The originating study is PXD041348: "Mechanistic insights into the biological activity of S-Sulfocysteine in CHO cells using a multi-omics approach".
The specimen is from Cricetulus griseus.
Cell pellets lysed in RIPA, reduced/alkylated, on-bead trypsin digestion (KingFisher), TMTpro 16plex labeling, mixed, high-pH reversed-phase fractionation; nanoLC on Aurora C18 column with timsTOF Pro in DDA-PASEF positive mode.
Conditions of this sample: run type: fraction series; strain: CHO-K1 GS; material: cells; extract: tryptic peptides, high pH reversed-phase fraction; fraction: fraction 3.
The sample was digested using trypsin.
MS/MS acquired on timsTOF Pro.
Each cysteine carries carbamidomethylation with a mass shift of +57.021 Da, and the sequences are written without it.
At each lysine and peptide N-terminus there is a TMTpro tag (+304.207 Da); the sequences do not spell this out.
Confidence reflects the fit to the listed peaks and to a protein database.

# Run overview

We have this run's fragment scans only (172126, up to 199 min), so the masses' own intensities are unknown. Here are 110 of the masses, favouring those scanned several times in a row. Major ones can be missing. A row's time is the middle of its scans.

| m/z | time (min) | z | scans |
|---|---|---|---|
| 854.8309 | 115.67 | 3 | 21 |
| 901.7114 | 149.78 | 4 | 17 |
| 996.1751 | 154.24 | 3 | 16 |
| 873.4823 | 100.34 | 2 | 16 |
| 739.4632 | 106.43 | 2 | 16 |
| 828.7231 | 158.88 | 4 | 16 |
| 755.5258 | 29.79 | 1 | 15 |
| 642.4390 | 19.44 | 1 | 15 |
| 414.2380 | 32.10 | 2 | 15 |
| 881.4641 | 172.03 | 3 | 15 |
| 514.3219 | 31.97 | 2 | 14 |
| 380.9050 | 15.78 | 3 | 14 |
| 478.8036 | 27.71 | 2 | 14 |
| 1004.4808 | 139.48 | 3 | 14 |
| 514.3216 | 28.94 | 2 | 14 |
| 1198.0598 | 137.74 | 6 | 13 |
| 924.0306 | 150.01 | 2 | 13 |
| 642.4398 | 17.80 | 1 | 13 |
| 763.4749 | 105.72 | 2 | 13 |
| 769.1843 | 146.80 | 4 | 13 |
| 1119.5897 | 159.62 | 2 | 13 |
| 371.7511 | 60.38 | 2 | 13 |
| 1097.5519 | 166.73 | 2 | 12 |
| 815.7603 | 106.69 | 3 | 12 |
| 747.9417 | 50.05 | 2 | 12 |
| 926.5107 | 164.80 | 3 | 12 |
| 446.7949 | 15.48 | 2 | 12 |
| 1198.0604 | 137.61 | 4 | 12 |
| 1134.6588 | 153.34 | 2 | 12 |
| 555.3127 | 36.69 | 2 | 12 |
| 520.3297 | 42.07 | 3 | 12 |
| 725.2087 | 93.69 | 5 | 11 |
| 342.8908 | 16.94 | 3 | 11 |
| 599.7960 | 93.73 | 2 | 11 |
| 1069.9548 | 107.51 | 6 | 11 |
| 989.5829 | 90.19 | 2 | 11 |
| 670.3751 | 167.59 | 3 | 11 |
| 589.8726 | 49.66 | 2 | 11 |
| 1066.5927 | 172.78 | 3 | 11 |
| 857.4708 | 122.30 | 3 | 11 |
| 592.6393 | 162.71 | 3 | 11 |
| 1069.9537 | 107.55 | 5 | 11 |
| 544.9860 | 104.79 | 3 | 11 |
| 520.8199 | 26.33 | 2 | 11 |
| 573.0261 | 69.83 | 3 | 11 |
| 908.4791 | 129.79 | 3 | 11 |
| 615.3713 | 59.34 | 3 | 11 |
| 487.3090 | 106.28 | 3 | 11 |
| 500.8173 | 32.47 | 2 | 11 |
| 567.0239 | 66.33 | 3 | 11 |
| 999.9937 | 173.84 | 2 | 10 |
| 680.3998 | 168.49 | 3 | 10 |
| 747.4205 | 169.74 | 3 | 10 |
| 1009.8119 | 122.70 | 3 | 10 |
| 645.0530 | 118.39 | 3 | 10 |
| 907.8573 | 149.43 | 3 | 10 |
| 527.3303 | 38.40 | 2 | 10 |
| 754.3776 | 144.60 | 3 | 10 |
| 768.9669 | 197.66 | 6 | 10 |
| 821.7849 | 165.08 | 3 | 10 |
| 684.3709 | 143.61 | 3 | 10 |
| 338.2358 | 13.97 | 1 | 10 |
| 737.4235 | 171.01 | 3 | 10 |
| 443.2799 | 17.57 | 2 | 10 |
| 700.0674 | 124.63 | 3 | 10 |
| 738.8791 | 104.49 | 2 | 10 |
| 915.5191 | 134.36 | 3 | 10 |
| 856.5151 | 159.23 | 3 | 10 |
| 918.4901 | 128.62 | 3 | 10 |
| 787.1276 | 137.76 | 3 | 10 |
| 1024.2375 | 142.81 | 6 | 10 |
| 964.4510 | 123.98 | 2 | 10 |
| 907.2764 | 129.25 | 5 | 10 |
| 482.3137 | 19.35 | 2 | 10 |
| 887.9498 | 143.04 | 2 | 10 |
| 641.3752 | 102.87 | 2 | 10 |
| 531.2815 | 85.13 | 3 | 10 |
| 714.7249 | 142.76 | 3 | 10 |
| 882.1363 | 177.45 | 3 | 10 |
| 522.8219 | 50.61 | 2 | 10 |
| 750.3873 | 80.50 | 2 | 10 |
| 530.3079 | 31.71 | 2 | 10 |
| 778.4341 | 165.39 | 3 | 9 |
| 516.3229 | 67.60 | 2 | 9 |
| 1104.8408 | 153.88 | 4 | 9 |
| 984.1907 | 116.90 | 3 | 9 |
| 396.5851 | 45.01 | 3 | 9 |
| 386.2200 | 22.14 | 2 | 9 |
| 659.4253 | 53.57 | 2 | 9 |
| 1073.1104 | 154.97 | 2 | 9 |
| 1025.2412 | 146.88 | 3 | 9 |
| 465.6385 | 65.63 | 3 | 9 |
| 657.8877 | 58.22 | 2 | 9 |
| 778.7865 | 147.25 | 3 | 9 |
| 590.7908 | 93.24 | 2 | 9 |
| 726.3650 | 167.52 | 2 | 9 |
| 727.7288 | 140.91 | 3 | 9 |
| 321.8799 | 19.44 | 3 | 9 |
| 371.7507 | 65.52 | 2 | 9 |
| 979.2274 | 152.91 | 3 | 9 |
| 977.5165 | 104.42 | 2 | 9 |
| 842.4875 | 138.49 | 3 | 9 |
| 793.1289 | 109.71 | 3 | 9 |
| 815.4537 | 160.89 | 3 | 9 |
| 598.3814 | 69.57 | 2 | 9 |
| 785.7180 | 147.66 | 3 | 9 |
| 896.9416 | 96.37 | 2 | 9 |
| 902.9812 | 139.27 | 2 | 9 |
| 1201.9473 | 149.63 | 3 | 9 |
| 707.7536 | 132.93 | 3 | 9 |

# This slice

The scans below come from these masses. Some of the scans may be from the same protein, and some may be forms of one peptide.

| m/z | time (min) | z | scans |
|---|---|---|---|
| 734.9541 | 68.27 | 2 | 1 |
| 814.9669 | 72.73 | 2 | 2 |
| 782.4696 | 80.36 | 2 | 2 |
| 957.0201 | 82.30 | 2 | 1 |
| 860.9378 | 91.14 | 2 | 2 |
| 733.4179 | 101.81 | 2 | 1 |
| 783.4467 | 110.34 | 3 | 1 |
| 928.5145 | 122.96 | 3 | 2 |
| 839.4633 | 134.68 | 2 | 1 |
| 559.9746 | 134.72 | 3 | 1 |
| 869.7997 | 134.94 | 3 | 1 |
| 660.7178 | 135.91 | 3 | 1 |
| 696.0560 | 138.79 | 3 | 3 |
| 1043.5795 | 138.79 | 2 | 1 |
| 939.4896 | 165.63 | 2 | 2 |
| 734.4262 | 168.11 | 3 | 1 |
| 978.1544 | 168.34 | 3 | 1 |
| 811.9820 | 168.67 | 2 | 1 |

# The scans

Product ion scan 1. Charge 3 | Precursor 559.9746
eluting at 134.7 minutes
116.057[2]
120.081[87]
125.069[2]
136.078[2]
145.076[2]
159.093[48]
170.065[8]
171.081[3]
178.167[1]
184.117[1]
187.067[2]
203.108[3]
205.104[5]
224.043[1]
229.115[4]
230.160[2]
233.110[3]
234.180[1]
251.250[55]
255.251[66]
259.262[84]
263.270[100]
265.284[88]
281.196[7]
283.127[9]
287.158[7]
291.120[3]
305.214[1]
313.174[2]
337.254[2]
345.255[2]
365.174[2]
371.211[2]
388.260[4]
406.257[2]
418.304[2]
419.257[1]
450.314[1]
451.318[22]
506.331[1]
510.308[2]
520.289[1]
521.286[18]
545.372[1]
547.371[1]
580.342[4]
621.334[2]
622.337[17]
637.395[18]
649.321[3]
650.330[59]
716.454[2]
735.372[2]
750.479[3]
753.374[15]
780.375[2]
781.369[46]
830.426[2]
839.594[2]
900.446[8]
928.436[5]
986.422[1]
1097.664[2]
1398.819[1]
Fragment matches:
mz,ion
120.081,Imm-F
650.330,b3
159.093,Imm-W
781.369,b4
451.318,y1
521.286,b2
637.395,y2
622.337,a3
753.374,a4
900.446,a5
928.436,b5
750.479,y3
406.257,b1
305.214,cleaved tag
Candidate peptides: {"TDEMFLWK": 0.99}
Protein: Protein phosphatase 1F (Ppm1f, G3HFY1)

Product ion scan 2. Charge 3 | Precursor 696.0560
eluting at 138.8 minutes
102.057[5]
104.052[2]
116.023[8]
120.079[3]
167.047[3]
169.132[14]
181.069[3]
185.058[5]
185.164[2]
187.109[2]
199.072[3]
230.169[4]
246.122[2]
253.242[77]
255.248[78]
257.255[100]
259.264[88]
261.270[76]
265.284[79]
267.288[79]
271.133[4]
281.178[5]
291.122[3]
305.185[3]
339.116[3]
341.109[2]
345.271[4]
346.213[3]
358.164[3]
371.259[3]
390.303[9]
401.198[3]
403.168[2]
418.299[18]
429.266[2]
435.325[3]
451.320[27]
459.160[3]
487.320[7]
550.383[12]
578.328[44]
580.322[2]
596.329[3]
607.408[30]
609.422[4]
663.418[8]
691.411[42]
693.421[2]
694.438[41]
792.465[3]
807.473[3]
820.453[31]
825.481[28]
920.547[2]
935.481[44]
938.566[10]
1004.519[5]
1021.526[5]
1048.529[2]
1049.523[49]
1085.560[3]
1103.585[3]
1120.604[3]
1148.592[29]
Fragment matches:
mz,ion
1049.523,b6
578.328,b2
935.481,b5
691.411,b3
694.438,y4
820.453,b4
607.408,y3
1148.592,b7
825.481,y5
451.320,y1
418.299,b1
550.383,y2
938.566,y6
390.303,a1
663.418,a3
1021.526,a6
807.473,y5-H2O
1120.604,a7
792.465,a4
104.052,Imm-M
920.547,y6-H2O
Candidate peptides: {"ICLEDNVLMSGVK": 0.99}
Protein: FAM3 metabolism regulating signaling molecule C (Fam3c, G3IDN7)

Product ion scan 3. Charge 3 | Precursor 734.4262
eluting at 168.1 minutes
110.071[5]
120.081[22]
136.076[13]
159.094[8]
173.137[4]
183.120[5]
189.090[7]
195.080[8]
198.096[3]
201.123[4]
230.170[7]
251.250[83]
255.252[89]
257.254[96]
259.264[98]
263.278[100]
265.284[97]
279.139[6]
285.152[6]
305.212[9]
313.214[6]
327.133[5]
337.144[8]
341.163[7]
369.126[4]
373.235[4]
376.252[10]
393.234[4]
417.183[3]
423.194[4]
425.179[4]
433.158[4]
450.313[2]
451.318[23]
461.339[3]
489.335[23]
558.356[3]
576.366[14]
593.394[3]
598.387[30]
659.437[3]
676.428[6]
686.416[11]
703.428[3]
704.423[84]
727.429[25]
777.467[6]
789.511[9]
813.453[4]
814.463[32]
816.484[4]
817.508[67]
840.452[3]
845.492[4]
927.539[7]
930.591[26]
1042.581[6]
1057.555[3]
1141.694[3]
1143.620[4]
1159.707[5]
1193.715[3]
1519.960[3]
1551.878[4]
Fragment matches:
mz,ion
704.423,b4
817.508,b5
814.463,y4
598.387,y2
930.591,b6
727.429,y3
451.318,y1
489.335,b2
120.081,Imm-F
576.366,b3
686.416,b4-H2O
376.252,b1
305.212,cleaved tag
789.511,a5
927.539,y5
676.428,a4
1042.581,y6
1159.707,b8
1143.620,y7
813.453,y11²⁺
461.339,a2
1141.694,b8-H2O
558.356,b3-H2O
Candidate peptides: {"AISQLLQTDLSEFK": 0.99}
Protein: Protein phosphatase 1F (Ppm1f, G3HFY1)

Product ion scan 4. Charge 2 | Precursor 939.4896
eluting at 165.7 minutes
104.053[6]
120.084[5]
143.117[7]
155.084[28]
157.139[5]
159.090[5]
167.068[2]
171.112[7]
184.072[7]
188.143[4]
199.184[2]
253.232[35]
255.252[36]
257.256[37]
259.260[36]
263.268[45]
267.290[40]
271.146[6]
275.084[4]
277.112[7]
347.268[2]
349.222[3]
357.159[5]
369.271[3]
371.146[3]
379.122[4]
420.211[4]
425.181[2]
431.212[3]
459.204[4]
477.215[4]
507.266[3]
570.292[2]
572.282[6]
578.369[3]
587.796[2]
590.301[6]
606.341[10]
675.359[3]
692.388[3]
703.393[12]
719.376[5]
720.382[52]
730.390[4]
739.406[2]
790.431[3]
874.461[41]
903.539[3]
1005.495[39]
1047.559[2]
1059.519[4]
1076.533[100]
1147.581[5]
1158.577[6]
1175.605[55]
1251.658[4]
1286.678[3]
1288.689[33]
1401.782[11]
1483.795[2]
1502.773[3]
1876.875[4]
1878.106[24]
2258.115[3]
Fragment matches:
mz,ion
1076.533,b8
1175.605,b9
720.382,b4
874.461,b6
1005.495,b7
1288.689,b10
703.393,y7
1401.782,b11
606.341,b3
171.112,int. AV
143.117,int. AV-CO
104.053,Imm-M
590.301,y6
1158.577,b9-NH3
357.159,int. PGMA
1059.519,b8-NH3
477.215,y5
692.388,a4
507.266,b2
Candidate peptides: {"DSVNPGMAVLLGCGAL": 0.99}
Protein: Mitochondrial adenyl nucleotide antiporter SLC25A24 (Slc25a24, A0A8C2MCZ0)

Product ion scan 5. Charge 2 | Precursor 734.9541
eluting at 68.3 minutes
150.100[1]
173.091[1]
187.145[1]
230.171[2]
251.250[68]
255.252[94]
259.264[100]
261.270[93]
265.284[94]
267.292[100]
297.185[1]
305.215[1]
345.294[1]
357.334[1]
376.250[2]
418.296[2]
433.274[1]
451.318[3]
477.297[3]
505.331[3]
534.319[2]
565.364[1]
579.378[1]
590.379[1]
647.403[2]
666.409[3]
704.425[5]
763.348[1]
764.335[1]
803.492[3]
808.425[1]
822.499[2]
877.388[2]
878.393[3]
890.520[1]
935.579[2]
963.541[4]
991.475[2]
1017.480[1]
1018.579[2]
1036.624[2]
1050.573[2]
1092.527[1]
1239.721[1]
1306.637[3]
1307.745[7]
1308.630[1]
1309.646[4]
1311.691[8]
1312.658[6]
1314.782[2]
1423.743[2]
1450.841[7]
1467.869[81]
Fragment matches:
mz,ion
704.425,b4
666.409,y3
451.318,y1
803.492,b5
822.499,y5
647.403,b3
935.579,y6
534.319,b2
1036.624,y7
1018.579,b7
305.215,cleaved tag
433.274,b1
579.378,y2
890.520,b6
Candidate peptides: {"QTLGVSQK": 0.90}
Protein: Mitochondrial adenyl nucleotide antiporter SLC25A24 (Slc25a24, A0A8C2MCZ0)

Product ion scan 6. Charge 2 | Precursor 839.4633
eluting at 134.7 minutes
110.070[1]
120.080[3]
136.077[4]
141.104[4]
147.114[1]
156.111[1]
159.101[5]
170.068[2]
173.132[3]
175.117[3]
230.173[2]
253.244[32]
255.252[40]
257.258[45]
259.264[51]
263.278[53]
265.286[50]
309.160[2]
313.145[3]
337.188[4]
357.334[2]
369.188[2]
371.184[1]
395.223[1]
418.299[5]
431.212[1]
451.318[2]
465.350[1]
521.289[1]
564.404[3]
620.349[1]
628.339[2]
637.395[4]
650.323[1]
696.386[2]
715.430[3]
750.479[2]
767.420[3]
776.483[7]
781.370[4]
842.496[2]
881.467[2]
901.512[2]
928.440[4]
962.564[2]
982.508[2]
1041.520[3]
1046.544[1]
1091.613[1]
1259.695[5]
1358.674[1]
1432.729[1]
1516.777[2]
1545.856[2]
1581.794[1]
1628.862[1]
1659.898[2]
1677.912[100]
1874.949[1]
Same neutral mass as scan 1, at another charge and at about the same time. Recurring here: scan 1's b2, b3, b4, b5, y1, y2 and y3.
Fragment matches:
mz,ion
1677.912,p
928.440,b5
637.395,y2
781.370,b4
1041.520,b6
120.080,Imm-F
750.479,y3
451.318,y1
650.323,b3
521.289,b2
Candidate peptides: {"TDEMFLWK": 0.90}
Protein: Protein phosphatase 1F (Ppm1f, G3HFY1)
Looks chimeric with: DLYANTVLSGGTTMYPGIADR/3 at m/z 840.43, with y1 175.117, y6 628.339, b3 696.386, b4 767.420, b5 881.467, b6 982.508

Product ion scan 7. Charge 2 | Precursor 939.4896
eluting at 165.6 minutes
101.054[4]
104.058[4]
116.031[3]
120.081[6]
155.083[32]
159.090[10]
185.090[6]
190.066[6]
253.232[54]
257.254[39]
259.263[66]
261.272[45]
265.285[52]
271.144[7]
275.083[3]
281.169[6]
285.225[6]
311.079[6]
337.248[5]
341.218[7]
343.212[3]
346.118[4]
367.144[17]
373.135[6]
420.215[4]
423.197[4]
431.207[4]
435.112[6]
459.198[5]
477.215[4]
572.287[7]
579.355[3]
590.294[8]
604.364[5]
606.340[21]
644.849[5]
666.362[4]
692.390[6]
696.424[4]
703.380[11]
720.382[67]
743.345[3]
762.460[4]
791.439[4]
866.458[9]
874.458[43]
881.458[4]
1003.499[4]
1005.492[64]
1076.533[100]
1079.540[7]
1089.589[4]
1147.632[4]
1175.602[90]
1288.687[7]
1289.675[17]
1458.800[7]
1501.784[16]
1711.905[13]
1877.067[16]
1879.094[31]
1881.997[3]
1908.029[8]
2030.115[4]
The same precursor as scan 4 and at about the same time. Shared peaks include scan 4's b6, b7, b8, b9, b10, y5, y6 and y7.
Fragment matches:
mz,ion
1076.533,b8
1175.602,b9
720.382,b4
1005.492,b7
874.458,b6
155.083,int. PG
606.340,b3
703.380,y7
590.294,y6
1458.800,b12
1288.687,b10
692.390,a4
477.215,y5
346.118,int. GCGA
Candidate peptides: {"DSVNPGMAVLLGCGAL": 0.99}
Protein: Mitochondrial adenyl nucleotide antiporter SLC25A24 (Slc25a24, A0A8C2MCZ0)

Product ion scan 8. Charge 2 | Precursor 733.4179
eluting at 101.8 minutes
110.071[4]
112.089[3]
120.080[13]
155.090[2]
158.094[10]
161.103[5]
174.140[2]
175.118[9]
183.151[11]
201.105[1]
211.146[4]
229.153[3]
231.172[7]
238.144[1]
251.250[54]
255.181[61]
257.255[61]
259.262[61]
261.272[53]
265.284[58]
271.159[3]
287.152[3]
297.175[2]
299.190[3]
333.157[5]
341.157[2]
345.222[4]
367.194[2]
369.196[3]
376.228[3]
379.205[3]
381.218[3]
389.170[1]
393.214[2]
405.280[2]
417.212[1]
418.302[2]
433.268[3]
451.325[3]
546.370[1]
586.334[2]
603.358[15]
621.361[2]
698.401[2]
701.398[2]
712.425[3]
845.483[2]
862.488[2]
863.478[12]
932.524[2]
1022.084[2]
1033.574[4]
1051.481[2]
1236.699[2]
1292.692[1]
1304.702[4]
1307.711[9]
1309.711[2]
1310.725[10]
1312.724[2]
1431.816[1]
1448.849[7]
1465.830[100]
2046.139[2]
Fragment matches:
mz,ion
1465.830,p
603.358,y5
120.080,Imm-F
863.478,b5
158.094,y1-NH3
175.118,y1
1033.574,y9
433.268,b1
586.334,y5-NH3
405.280,a1
621.361,b3
932.524,y8
845.483,y7
Candidate peptides: {"QTSLEPIAFR": 0.90}
Protein: Coronin (H671_7g18649, A0A061HW82)

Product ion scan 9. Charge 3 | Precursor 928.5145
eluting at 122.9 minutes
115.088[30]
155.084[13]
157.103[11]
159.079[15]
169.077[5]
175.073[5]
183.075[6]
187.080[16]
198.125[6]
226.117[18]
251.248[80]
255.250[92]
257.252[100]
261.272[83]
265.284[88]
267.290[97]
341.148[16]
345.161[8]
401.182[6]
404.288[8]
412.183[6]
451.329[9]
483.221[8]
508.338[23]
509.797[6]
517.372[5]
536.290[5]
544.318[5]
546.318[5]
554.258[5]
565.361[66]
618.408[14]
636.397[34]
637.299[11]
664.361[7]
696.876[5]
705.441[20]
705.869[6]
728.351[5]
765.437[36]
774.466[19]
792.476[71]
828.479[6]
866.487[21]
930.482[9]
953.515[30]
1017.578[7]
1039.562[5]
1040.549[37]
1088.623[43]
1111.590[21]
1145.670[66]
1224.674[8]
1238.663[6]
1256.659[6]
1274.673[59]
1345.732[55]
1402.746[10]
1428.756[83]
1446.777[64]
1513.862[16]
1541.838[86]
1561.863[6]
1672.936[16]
Fragment matches:
mz,ion
1541.838,b13-H2O
1428.756,b12-H2O
792.476,b5
565.361,y3
1446.777,b12
1274.673,b10
1345.732,b11
1088.623,b8
1040.549,y8
765.437,y5
636.397,y4
953.515,y7
508.338,y2
1111.590,y9
866.487,y6
705.441,b4
774.466,b5-H2O
226.117,int. PQ
1672.936,b14
618.408,b3
1224.674,y10
483.221,int. PQAGE
404.288,b1
1017.578,b7
198.125,int. PQ-CO
1256.659,b10-H2O
554.258,int. PQAGEA
517.372,b2
Candidate peptides: {"VLTSSPQAGEATLLASSTEAGGK": 0.99}
Protein: DNA-directed RNA polymerase I subunit RPA34 (A0A8C2N2E4)

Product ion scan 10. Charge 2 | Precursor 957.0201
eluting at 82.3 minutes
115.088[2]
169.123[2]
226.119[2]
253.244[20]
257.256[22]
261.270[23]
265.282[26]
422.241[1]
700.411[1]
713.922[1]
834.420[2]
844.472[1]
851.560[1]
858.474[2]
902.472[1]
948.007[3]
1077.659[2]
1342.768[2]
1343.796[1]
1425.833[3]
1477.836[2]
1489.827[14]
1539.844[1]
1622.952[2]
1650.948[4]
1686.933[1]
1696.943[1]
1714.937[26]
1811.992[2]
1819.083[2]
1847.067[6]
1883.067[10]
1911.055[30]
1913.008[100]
Fragment matches:
mz,ion
1913.008,p
948.007,p-H2O²⁺
902.472,y5
Candidate peptides: {"TGQYSGIYGCAK": 0.60}
Protein: Mitochondrial adenyl nucleotide antiporter SLC25A24 (Slc25a24, A0A8C2MCZ0), if the peptide is right

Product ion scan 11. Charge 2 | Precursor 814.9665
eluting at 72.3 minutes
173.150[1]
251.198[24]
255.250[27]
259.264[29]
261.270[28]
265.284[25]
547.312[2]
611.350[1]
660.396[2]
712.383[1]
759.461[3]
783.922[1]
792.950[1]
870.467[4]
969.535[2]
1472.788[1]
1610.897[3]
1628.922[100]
Fragment matches:
mz,ion
1628.922,p
870.467,y5
759.461,b5
660.396,b4
969.535,y6
547.312,b3
611.350,y2
Candidate peptides: {"NGALVGTTCK": 0.90}
Protein: Coronin (H671_7g18649, A0A061HW82)

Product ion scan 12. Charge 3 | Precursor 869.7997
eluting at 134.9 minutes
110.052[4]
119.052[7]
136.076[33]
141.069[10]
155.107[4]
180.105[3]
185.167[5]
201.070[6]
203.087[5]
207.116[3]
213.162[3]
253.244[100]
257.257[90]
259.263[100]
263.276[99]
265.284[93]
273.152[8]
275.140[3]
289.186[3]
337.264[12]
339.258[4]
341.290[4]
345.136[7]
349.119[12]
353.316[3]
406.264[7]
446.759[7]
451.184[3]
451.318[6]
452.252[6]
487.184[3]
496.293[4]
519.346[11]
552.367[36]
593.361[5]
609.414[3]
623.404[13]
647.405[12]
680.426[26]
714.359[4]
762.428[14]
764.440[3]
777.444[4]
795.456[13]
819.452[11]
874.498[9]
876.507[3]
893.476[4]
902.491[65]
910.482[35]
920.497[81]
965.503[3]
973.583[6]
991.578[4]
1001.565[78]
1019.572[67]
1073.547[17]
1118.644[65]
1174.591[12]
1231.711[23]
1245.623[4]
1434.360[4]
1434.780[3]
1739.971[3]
Fragment matches:
mz,ion
920.497,b6
1001.565,b7-H2O
1019.572,b7
1118.644,b8
902.491,b6-H2O
552.367,y2
910.482,y6
136.076,Imm-Y
680.426,y4
1231.711,b9
1073.547,y7
762.428,b4
795.456,y5
623.404,y3
1174.591,y8
647.405,b3
519.346,b2
819.452,b5
406.264,b1
451.318,y1
203.087,int. MA
777.444,y5-H2O
1245.623,y9
991.578,a7
451.184,int. ATYD
Candidate peptides: {"TIQDGTVVLMATYDDGATK": 0.99}
Protein: FAM3 metabolism regulating signaling molecule C (Fam3c, G3IDN7)

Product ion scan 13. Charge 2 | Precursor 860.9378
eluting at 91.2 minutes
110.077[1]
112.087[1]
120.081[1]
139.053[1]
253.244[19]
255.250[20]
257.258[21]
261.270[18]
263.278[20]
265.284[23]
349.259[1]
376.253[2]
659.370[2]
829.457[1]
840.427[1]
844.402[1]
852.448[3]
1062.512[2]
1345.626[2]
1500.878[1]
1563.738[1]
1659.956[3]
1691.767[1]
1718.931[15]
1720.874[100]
Fragment matches:
mz,ion
1720.874,p
376.253,b1
1062.512,y9
1345.626,y12
659.370,b4
120.081,Imm-F
112.087,Imm-R-NH3
844.402,y7
Candidate peptides: {"APADFAPQCLNGR": 0.90}
Protein: DNA-directed RNA polymerase I subunit RPA34 (A0A8C2N2E4)

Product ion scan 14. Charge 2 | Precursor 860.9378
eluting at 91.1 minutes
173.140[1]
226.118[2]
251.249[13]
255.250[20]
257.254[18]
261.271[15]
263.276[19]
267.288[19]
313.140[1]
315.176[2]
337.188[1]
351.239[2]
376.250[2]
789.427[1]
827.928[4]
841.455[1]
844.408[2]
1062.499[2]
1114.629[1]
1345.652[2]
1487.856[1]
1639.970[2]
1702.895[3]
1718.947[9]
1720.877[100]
The same precursor as scan 13 and at about the same time. Recurring here: that scan's b1, y7, y9 and y12.
Fragment matches:
mz,ion
1720.877,p
1345.652,y12
844.408,y7
376.250,b1
1062.499,y9
Candidate peptides: {"APADFAPQCLNGR": 0.90}
Protein: DNA-directed RNA polymerase I subunit RPA34 (A0A8C2N2E4)

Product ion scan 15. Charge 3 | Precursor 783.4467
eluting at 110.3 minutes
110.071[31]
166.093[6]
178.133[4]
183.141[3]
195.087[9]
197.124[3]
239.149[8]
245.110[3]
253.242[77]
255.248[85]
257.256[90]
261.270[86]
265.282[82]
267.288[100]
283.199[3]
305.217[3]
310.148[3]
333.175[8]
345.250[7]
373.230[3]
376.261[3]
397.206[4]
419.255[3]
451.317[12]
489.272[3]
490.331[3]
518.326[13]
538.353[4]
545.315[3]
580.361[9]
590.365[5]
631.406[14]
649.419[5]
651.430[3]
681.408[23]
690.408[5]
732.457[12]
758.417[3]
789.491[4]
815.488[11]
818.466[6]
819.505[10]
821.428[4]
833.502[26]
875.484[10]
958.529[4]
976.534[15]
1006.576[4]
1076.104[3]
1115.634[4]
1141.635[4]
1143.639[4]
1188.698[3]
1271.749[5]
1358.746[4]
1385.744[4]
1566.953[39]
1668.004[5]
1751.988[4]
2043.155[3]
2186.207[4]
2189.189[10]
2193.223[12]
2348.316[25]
Fragment matches:
mz,ion
110.071,Imm-H
833.502,b5
2348.316,p
681.408,y3
976.534,y6
631.406,b3
518.326,b2
732.457,b4
451.317,y1
815.488,b5-H2O
875.484,y5
580.361,y2
818.466,y4
958.529,y6-H2O
758.417,y11²⁺
419.255,b1
545.315,y7²⁺
1188.698,y8
490.331,a2
Candidate peptides: {"NVLTTPETVLTGHTEK": 0.99}
Protein: Coronin (H671_7g18649, A0A061HW82)

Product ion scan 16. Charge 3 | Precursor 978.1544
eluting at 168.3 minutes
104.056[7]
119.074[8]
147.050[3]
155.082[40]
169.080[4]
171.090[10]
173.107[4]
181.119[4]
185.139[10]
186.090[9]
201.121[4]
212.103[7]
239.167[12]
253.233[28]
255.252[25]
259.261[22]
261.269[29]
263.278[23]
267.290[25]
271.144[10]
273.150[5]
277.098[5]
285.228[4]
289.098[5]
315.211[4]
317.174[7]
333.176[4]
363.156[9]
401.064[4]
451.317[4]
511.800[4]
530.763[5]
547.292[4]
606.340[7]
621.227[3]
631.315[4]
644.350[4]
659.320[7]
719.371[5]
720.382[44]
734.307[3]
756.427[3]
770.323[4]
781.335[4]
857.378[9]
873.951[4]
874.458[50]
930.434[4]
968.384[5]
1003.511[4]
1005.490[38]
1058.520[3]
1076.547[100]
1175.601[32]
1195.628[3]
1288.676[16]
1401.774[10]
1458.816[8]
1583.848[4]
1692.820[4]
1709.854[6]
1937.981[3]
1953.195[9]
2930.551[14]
Against scan 4, this peptide measures about 1054.48 Da heavier. Recurring here: that scan's b3, b4, b6, b7, b8, b9, b10 and b11.
Fragment matches:
mz,ion
1076.547,b8
874.458,b6
720.382,b4
155.082,int. PG
1005.490,b7
1175.601,b9
1288.676,b10
1401.774,b11
1458.816,b12
606.340,b3
212.103,int. NP
289.098,int. CGA
201.121,int. LS
1058.520,b8-H2O
Candidate peptides: {"DSVNPGMAVLLGCGALSSTCGQLASY": 0.90}
Protein: Mitochondrial adenyl nucleotide antiporter SLC25A24 (Slc25a24, A0A8C2MCZ0)

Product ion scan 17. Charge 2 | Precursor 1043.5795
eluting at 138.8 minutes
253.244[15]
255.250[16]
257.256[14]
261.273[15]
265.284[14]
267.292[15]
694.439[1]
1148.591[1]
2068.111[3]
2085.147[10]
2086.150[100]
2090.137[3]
Fragment matches:
mz,ion
2086.150,p
694.439,y4
1148.591,b7
Candidate peptides: {"ICLEDNVLMSGVK": 0.60}
Protein: FAM3 metabolism regulating signaling molecule C (Fam3c, G3IDN7), if the peptide is right

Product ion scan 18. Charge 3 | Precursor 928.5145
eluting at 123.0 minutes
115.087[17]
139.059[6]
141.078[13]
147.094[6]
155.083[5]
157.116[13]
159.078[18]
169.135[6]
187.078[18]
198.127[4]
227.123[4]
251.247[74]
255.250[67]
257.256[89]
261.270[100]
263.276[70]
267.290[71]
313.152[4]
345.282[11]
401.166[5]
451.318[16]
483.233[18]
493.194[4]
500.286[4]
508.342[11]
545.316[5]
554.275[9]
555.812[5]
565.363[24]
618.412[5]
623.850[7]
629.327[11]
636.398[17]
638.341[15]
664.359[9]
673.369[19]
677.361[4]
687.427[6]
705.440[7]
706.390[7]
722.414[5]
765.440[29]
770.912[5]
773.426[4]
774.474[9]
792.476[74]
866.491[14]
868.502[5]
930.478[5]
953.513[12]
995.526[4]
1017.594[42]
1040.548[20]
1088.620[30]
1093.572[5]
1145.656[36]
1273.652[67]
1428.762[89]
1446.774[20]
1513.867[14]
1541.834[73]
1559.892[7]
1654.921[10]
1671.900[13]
Same precursor as scan 9 and at about the same time. The peaks in common include scan 9's b12, y2, y3, y4, y5, y6, y7 and y8.
Fragment matches:
mz,ion
1428.762,b12-H2O
792.476,b5
1541.834,b13-H2O
1017.594,b7
1145.656,b9
1088.620,b8
765.440,y5
565.363,y3
1040.548,y8
1446.774,b12
636.398,y4
451.318,y1
866.491,y6
953.513,y7
508.342,y2
1654.921,b14-H2O
774.474,b5-H2O
705.440,b4
687.427,b4-H2O
618.412,b3
1093.572,y9-H2O
313.152,int. SPQ
Candidate peptides: {"VLTSSPQAGEATLLASSTEAGGK": 0.99}
Protein: DNA-directed RNA polymerase I subunit RPA34 (A0A8C2N2E4)

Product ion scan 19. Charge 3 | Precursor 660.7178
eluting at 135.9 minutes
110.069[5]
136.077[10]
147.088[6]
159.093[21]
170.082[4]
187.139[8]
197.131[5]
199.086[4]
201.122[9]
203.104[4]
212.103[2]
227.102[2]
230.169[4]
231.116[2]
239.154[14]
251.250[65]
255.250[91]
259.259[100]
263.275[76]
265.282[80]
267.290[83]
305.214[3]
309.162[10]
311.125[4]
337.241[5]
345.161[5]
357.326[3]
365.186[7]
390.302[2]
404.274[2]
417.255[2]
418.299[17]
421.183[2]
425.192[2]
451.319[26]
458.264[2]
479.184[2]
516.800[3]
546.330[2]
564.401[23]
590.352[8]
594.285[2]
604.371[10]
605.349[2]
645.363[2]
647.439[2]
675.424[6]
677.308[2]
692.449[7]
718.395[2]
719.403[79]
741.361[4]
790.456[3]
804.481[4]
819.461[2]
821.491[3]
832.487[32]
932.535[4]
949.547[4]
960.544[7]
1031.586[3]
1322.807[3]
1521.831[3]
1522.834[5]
Fragment matches:
mz,ion
719.403,b3
832.487,b4
451.319,y1
564.401,y2
159.093,Imm-W
418.299,b1
604.371,b2
960.544,b5
692.449,y3
675.424,y3-NH3
804.481,y4-NH3
949.547,y6
932.535,y6-NH3
305.214,cleaved tag
821.491,y4
1031.586,b6
390.302,a1
Candidate peptides: {"IWDLQAGAEQLK": 0.99}
Protein: Coronin (H671_7g18649, A0A061HW82)

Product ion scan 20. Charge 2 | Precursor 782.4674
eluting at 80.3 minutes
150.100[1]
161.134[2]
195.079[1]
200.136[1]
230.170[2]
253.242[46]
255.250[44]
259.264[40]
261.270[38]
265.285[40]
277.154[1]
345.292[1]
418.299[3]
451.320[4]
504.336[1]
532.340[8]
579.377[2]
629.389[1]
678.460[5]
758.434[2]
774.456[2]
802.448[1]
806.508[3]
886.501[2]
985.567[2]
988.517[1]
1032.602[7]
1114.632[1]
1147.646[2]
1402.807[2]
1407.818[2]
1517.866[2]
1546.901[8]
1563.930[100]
Fragment matches:
mz,ion
1563.930,p
532.340,b2
1032.602,y6
678.460,y3
451.320,y1
806.508,y4
418.299,b1
579.377,y2
985.567,b6
886.501,b5
758.434,b4
629.389,b3
Candidate peptides: {"LNPEQVQK": 0.90}
Protein: Coronin (H671_7g18649, A0A061HW82)

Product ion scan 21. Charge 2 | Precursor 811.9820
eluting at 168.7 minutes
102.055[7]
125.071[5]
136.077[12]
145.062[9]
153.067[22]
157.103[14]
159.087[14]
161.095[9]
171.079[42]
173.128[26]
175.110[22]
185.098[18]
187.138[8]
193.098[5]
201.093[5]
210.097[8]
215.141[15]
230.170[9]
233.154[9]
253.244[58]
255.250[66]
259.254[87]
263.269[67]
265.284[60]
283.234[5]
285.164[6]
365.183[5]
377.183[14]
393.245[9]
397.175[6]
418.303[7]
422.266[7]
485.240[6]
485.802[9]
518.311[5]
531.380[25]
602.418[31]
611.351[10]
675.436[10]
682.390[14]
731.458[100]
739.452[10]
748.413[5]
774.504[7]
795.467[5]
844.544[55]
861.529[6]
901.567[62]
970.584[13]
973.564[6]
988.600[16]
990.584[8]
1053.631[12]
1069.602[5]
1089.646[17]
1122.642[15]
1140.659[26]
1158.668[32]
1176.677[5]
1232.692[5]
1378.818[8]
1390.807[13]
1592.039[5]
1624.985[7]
Fragment matches:
mz,ion
731.458,b4
901.567,b6
844.544,b5
1158.668,b9-H2O
602.418,b3
531.380,b2
1089.646,b8
988.600,b7
215.141,y2-H2O
1390.807,b11
970.584,b7-H2O
102.055,Imm-E
1176.677,b9
Candidate peptides: {"LIAELGSTSITTL": 0.99}
Protein: FAM3 metabolism regulating signaling molecule C (Fam3c, G3IDN7)

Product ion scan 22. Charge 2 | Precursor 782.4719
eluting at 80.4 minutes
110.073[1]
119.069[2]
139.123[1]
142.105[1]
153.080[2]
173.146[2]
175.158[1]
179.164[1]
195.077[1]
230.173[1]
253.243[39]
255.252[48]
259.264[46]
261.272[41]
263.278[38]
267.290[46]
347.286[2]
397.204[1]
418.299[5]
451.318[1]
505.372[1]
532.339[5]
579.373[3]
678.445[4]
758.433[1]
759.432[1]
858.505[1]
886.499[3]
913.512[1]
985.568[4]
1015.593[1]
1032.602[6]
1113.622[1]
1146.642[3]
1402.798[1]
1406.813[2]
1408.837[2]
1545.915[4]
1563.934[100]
Same precursor as scan 20 and at about the same time. Shared peaks include that scan's b2, b4, b5, b6, y1, y2, y3 and y6.
Fragment matches:
mz,ion
1563.934,p
1032.602,y6
532.339,b2
418.299,b1
985.568,b6
678.445,y3
886.499,b5
1146.642,y7
579.373,y2
858.505,a5
1113.622,b7
451.318,y1
758.433,b4
Candidate peptides: {"LNPEQVQK": 0.90}
Protein: Coronin (H671_7g18649, A0A061HW82)

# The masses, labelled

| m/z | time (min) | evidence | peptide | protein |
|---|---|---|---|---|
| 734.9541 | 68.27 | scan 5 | QTLGVSQK | Slc25a24 |
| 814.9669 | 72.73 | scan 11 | NGALVGTTCK | Coronin (A0A061HW82) |
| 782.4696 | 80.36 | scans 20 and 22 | LNPEQVQK | Coronin (A0A061HW82) |
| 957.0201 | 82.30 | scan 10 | TGQYSGIYGCAK (uncertain) | Slc25a24, if the peptide is right |
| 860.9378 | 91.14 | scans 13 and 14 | APADFAPQCLNGR | DNA-directed RNA polymerase I subunit RPA34 (A0A8C2N2E4) |
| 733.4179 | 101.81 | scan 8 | QTSLEPIAFR | Coronin (A0A061HW82) |
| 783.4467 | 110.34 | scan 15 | NVLTTPETVLTGHTEK | Coronin (A0A061HW82) |
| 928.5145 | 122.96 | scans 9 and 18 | VLTSSPQAGEATLLASSTEAGGK | DNA-directed RNA polymerase I subunit RPA34 (A0A8C2N2E4) |
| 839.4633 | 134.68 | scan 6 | TDEMFLWK | Ppm1f |
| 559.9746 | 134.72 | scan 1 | TDEMFLWK | Ppm1f |
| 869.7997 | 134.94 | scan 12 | TIQDGTVVLMATYDDGATK | Fam3c |
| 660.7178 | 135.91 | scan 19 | IWDLQAGAEQLK | Coronin (A0A061HW82) |
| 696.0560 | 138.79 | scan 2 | ICLEDNVLMSGVK | Fam3c |
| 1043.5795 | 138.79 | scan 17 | ICLEDNVLMSGVK (uncertain) | Fam3c, if the peptide is right |
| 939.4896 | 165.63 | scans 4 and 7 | DSVNPGMAVLLGCGAL | Slc25a24 |
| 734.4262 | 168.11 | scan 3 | AISQLLQTDLSEFK | Ppm1f |
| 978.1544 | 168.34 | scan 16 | DSVNPGMAVLLGCGALSSTCGQLASY | Slc25a24 |
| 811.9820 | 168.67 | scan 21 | LIAELGSTSITTL | Fam3c |

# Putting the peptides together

- Scans 1, 3 and 6: 2 peptides of Protein phosphatase 1F (Ppm1f, G3HFY1). These scans cover residues 82-95 and 232-239 of its 448 residues.
- Scans 2, 12 and 21: 3 peptides of FAM3 metabolism regulating signaling molecule C (Fam3c, G3IDN7). These scans cover residues 85-97, 138-156 and 164-176 of its 227 residues. Scan 17 may belong here too.
- Scans 4, 5, 7 and 16: 3 peptides of Mitochondrial adenyl nucleotide antiporter SLC25A24 (Slc25a24, A0A8C2MCZ0). These scans cover residues 377-402 and 468-475 of its 475 residues. Scan 10 may belong here too.
- Scans 8, 11, 15, 19, 20 and 22: 5 peptides of Coronin (H671_7g18649, A0A061HW82). These scans cover residues 200-209, 600-615, 640-651, 824-833 and 1010-1017 of its 1067 residues.
- Scans 9, 13, 14 and 18: 2 peptides of DNA-directed RNA polymerase I subunit RPA34 (A0A8C2N2E4). These scans cover residues 48-60 and 83-105 of its 450 residues.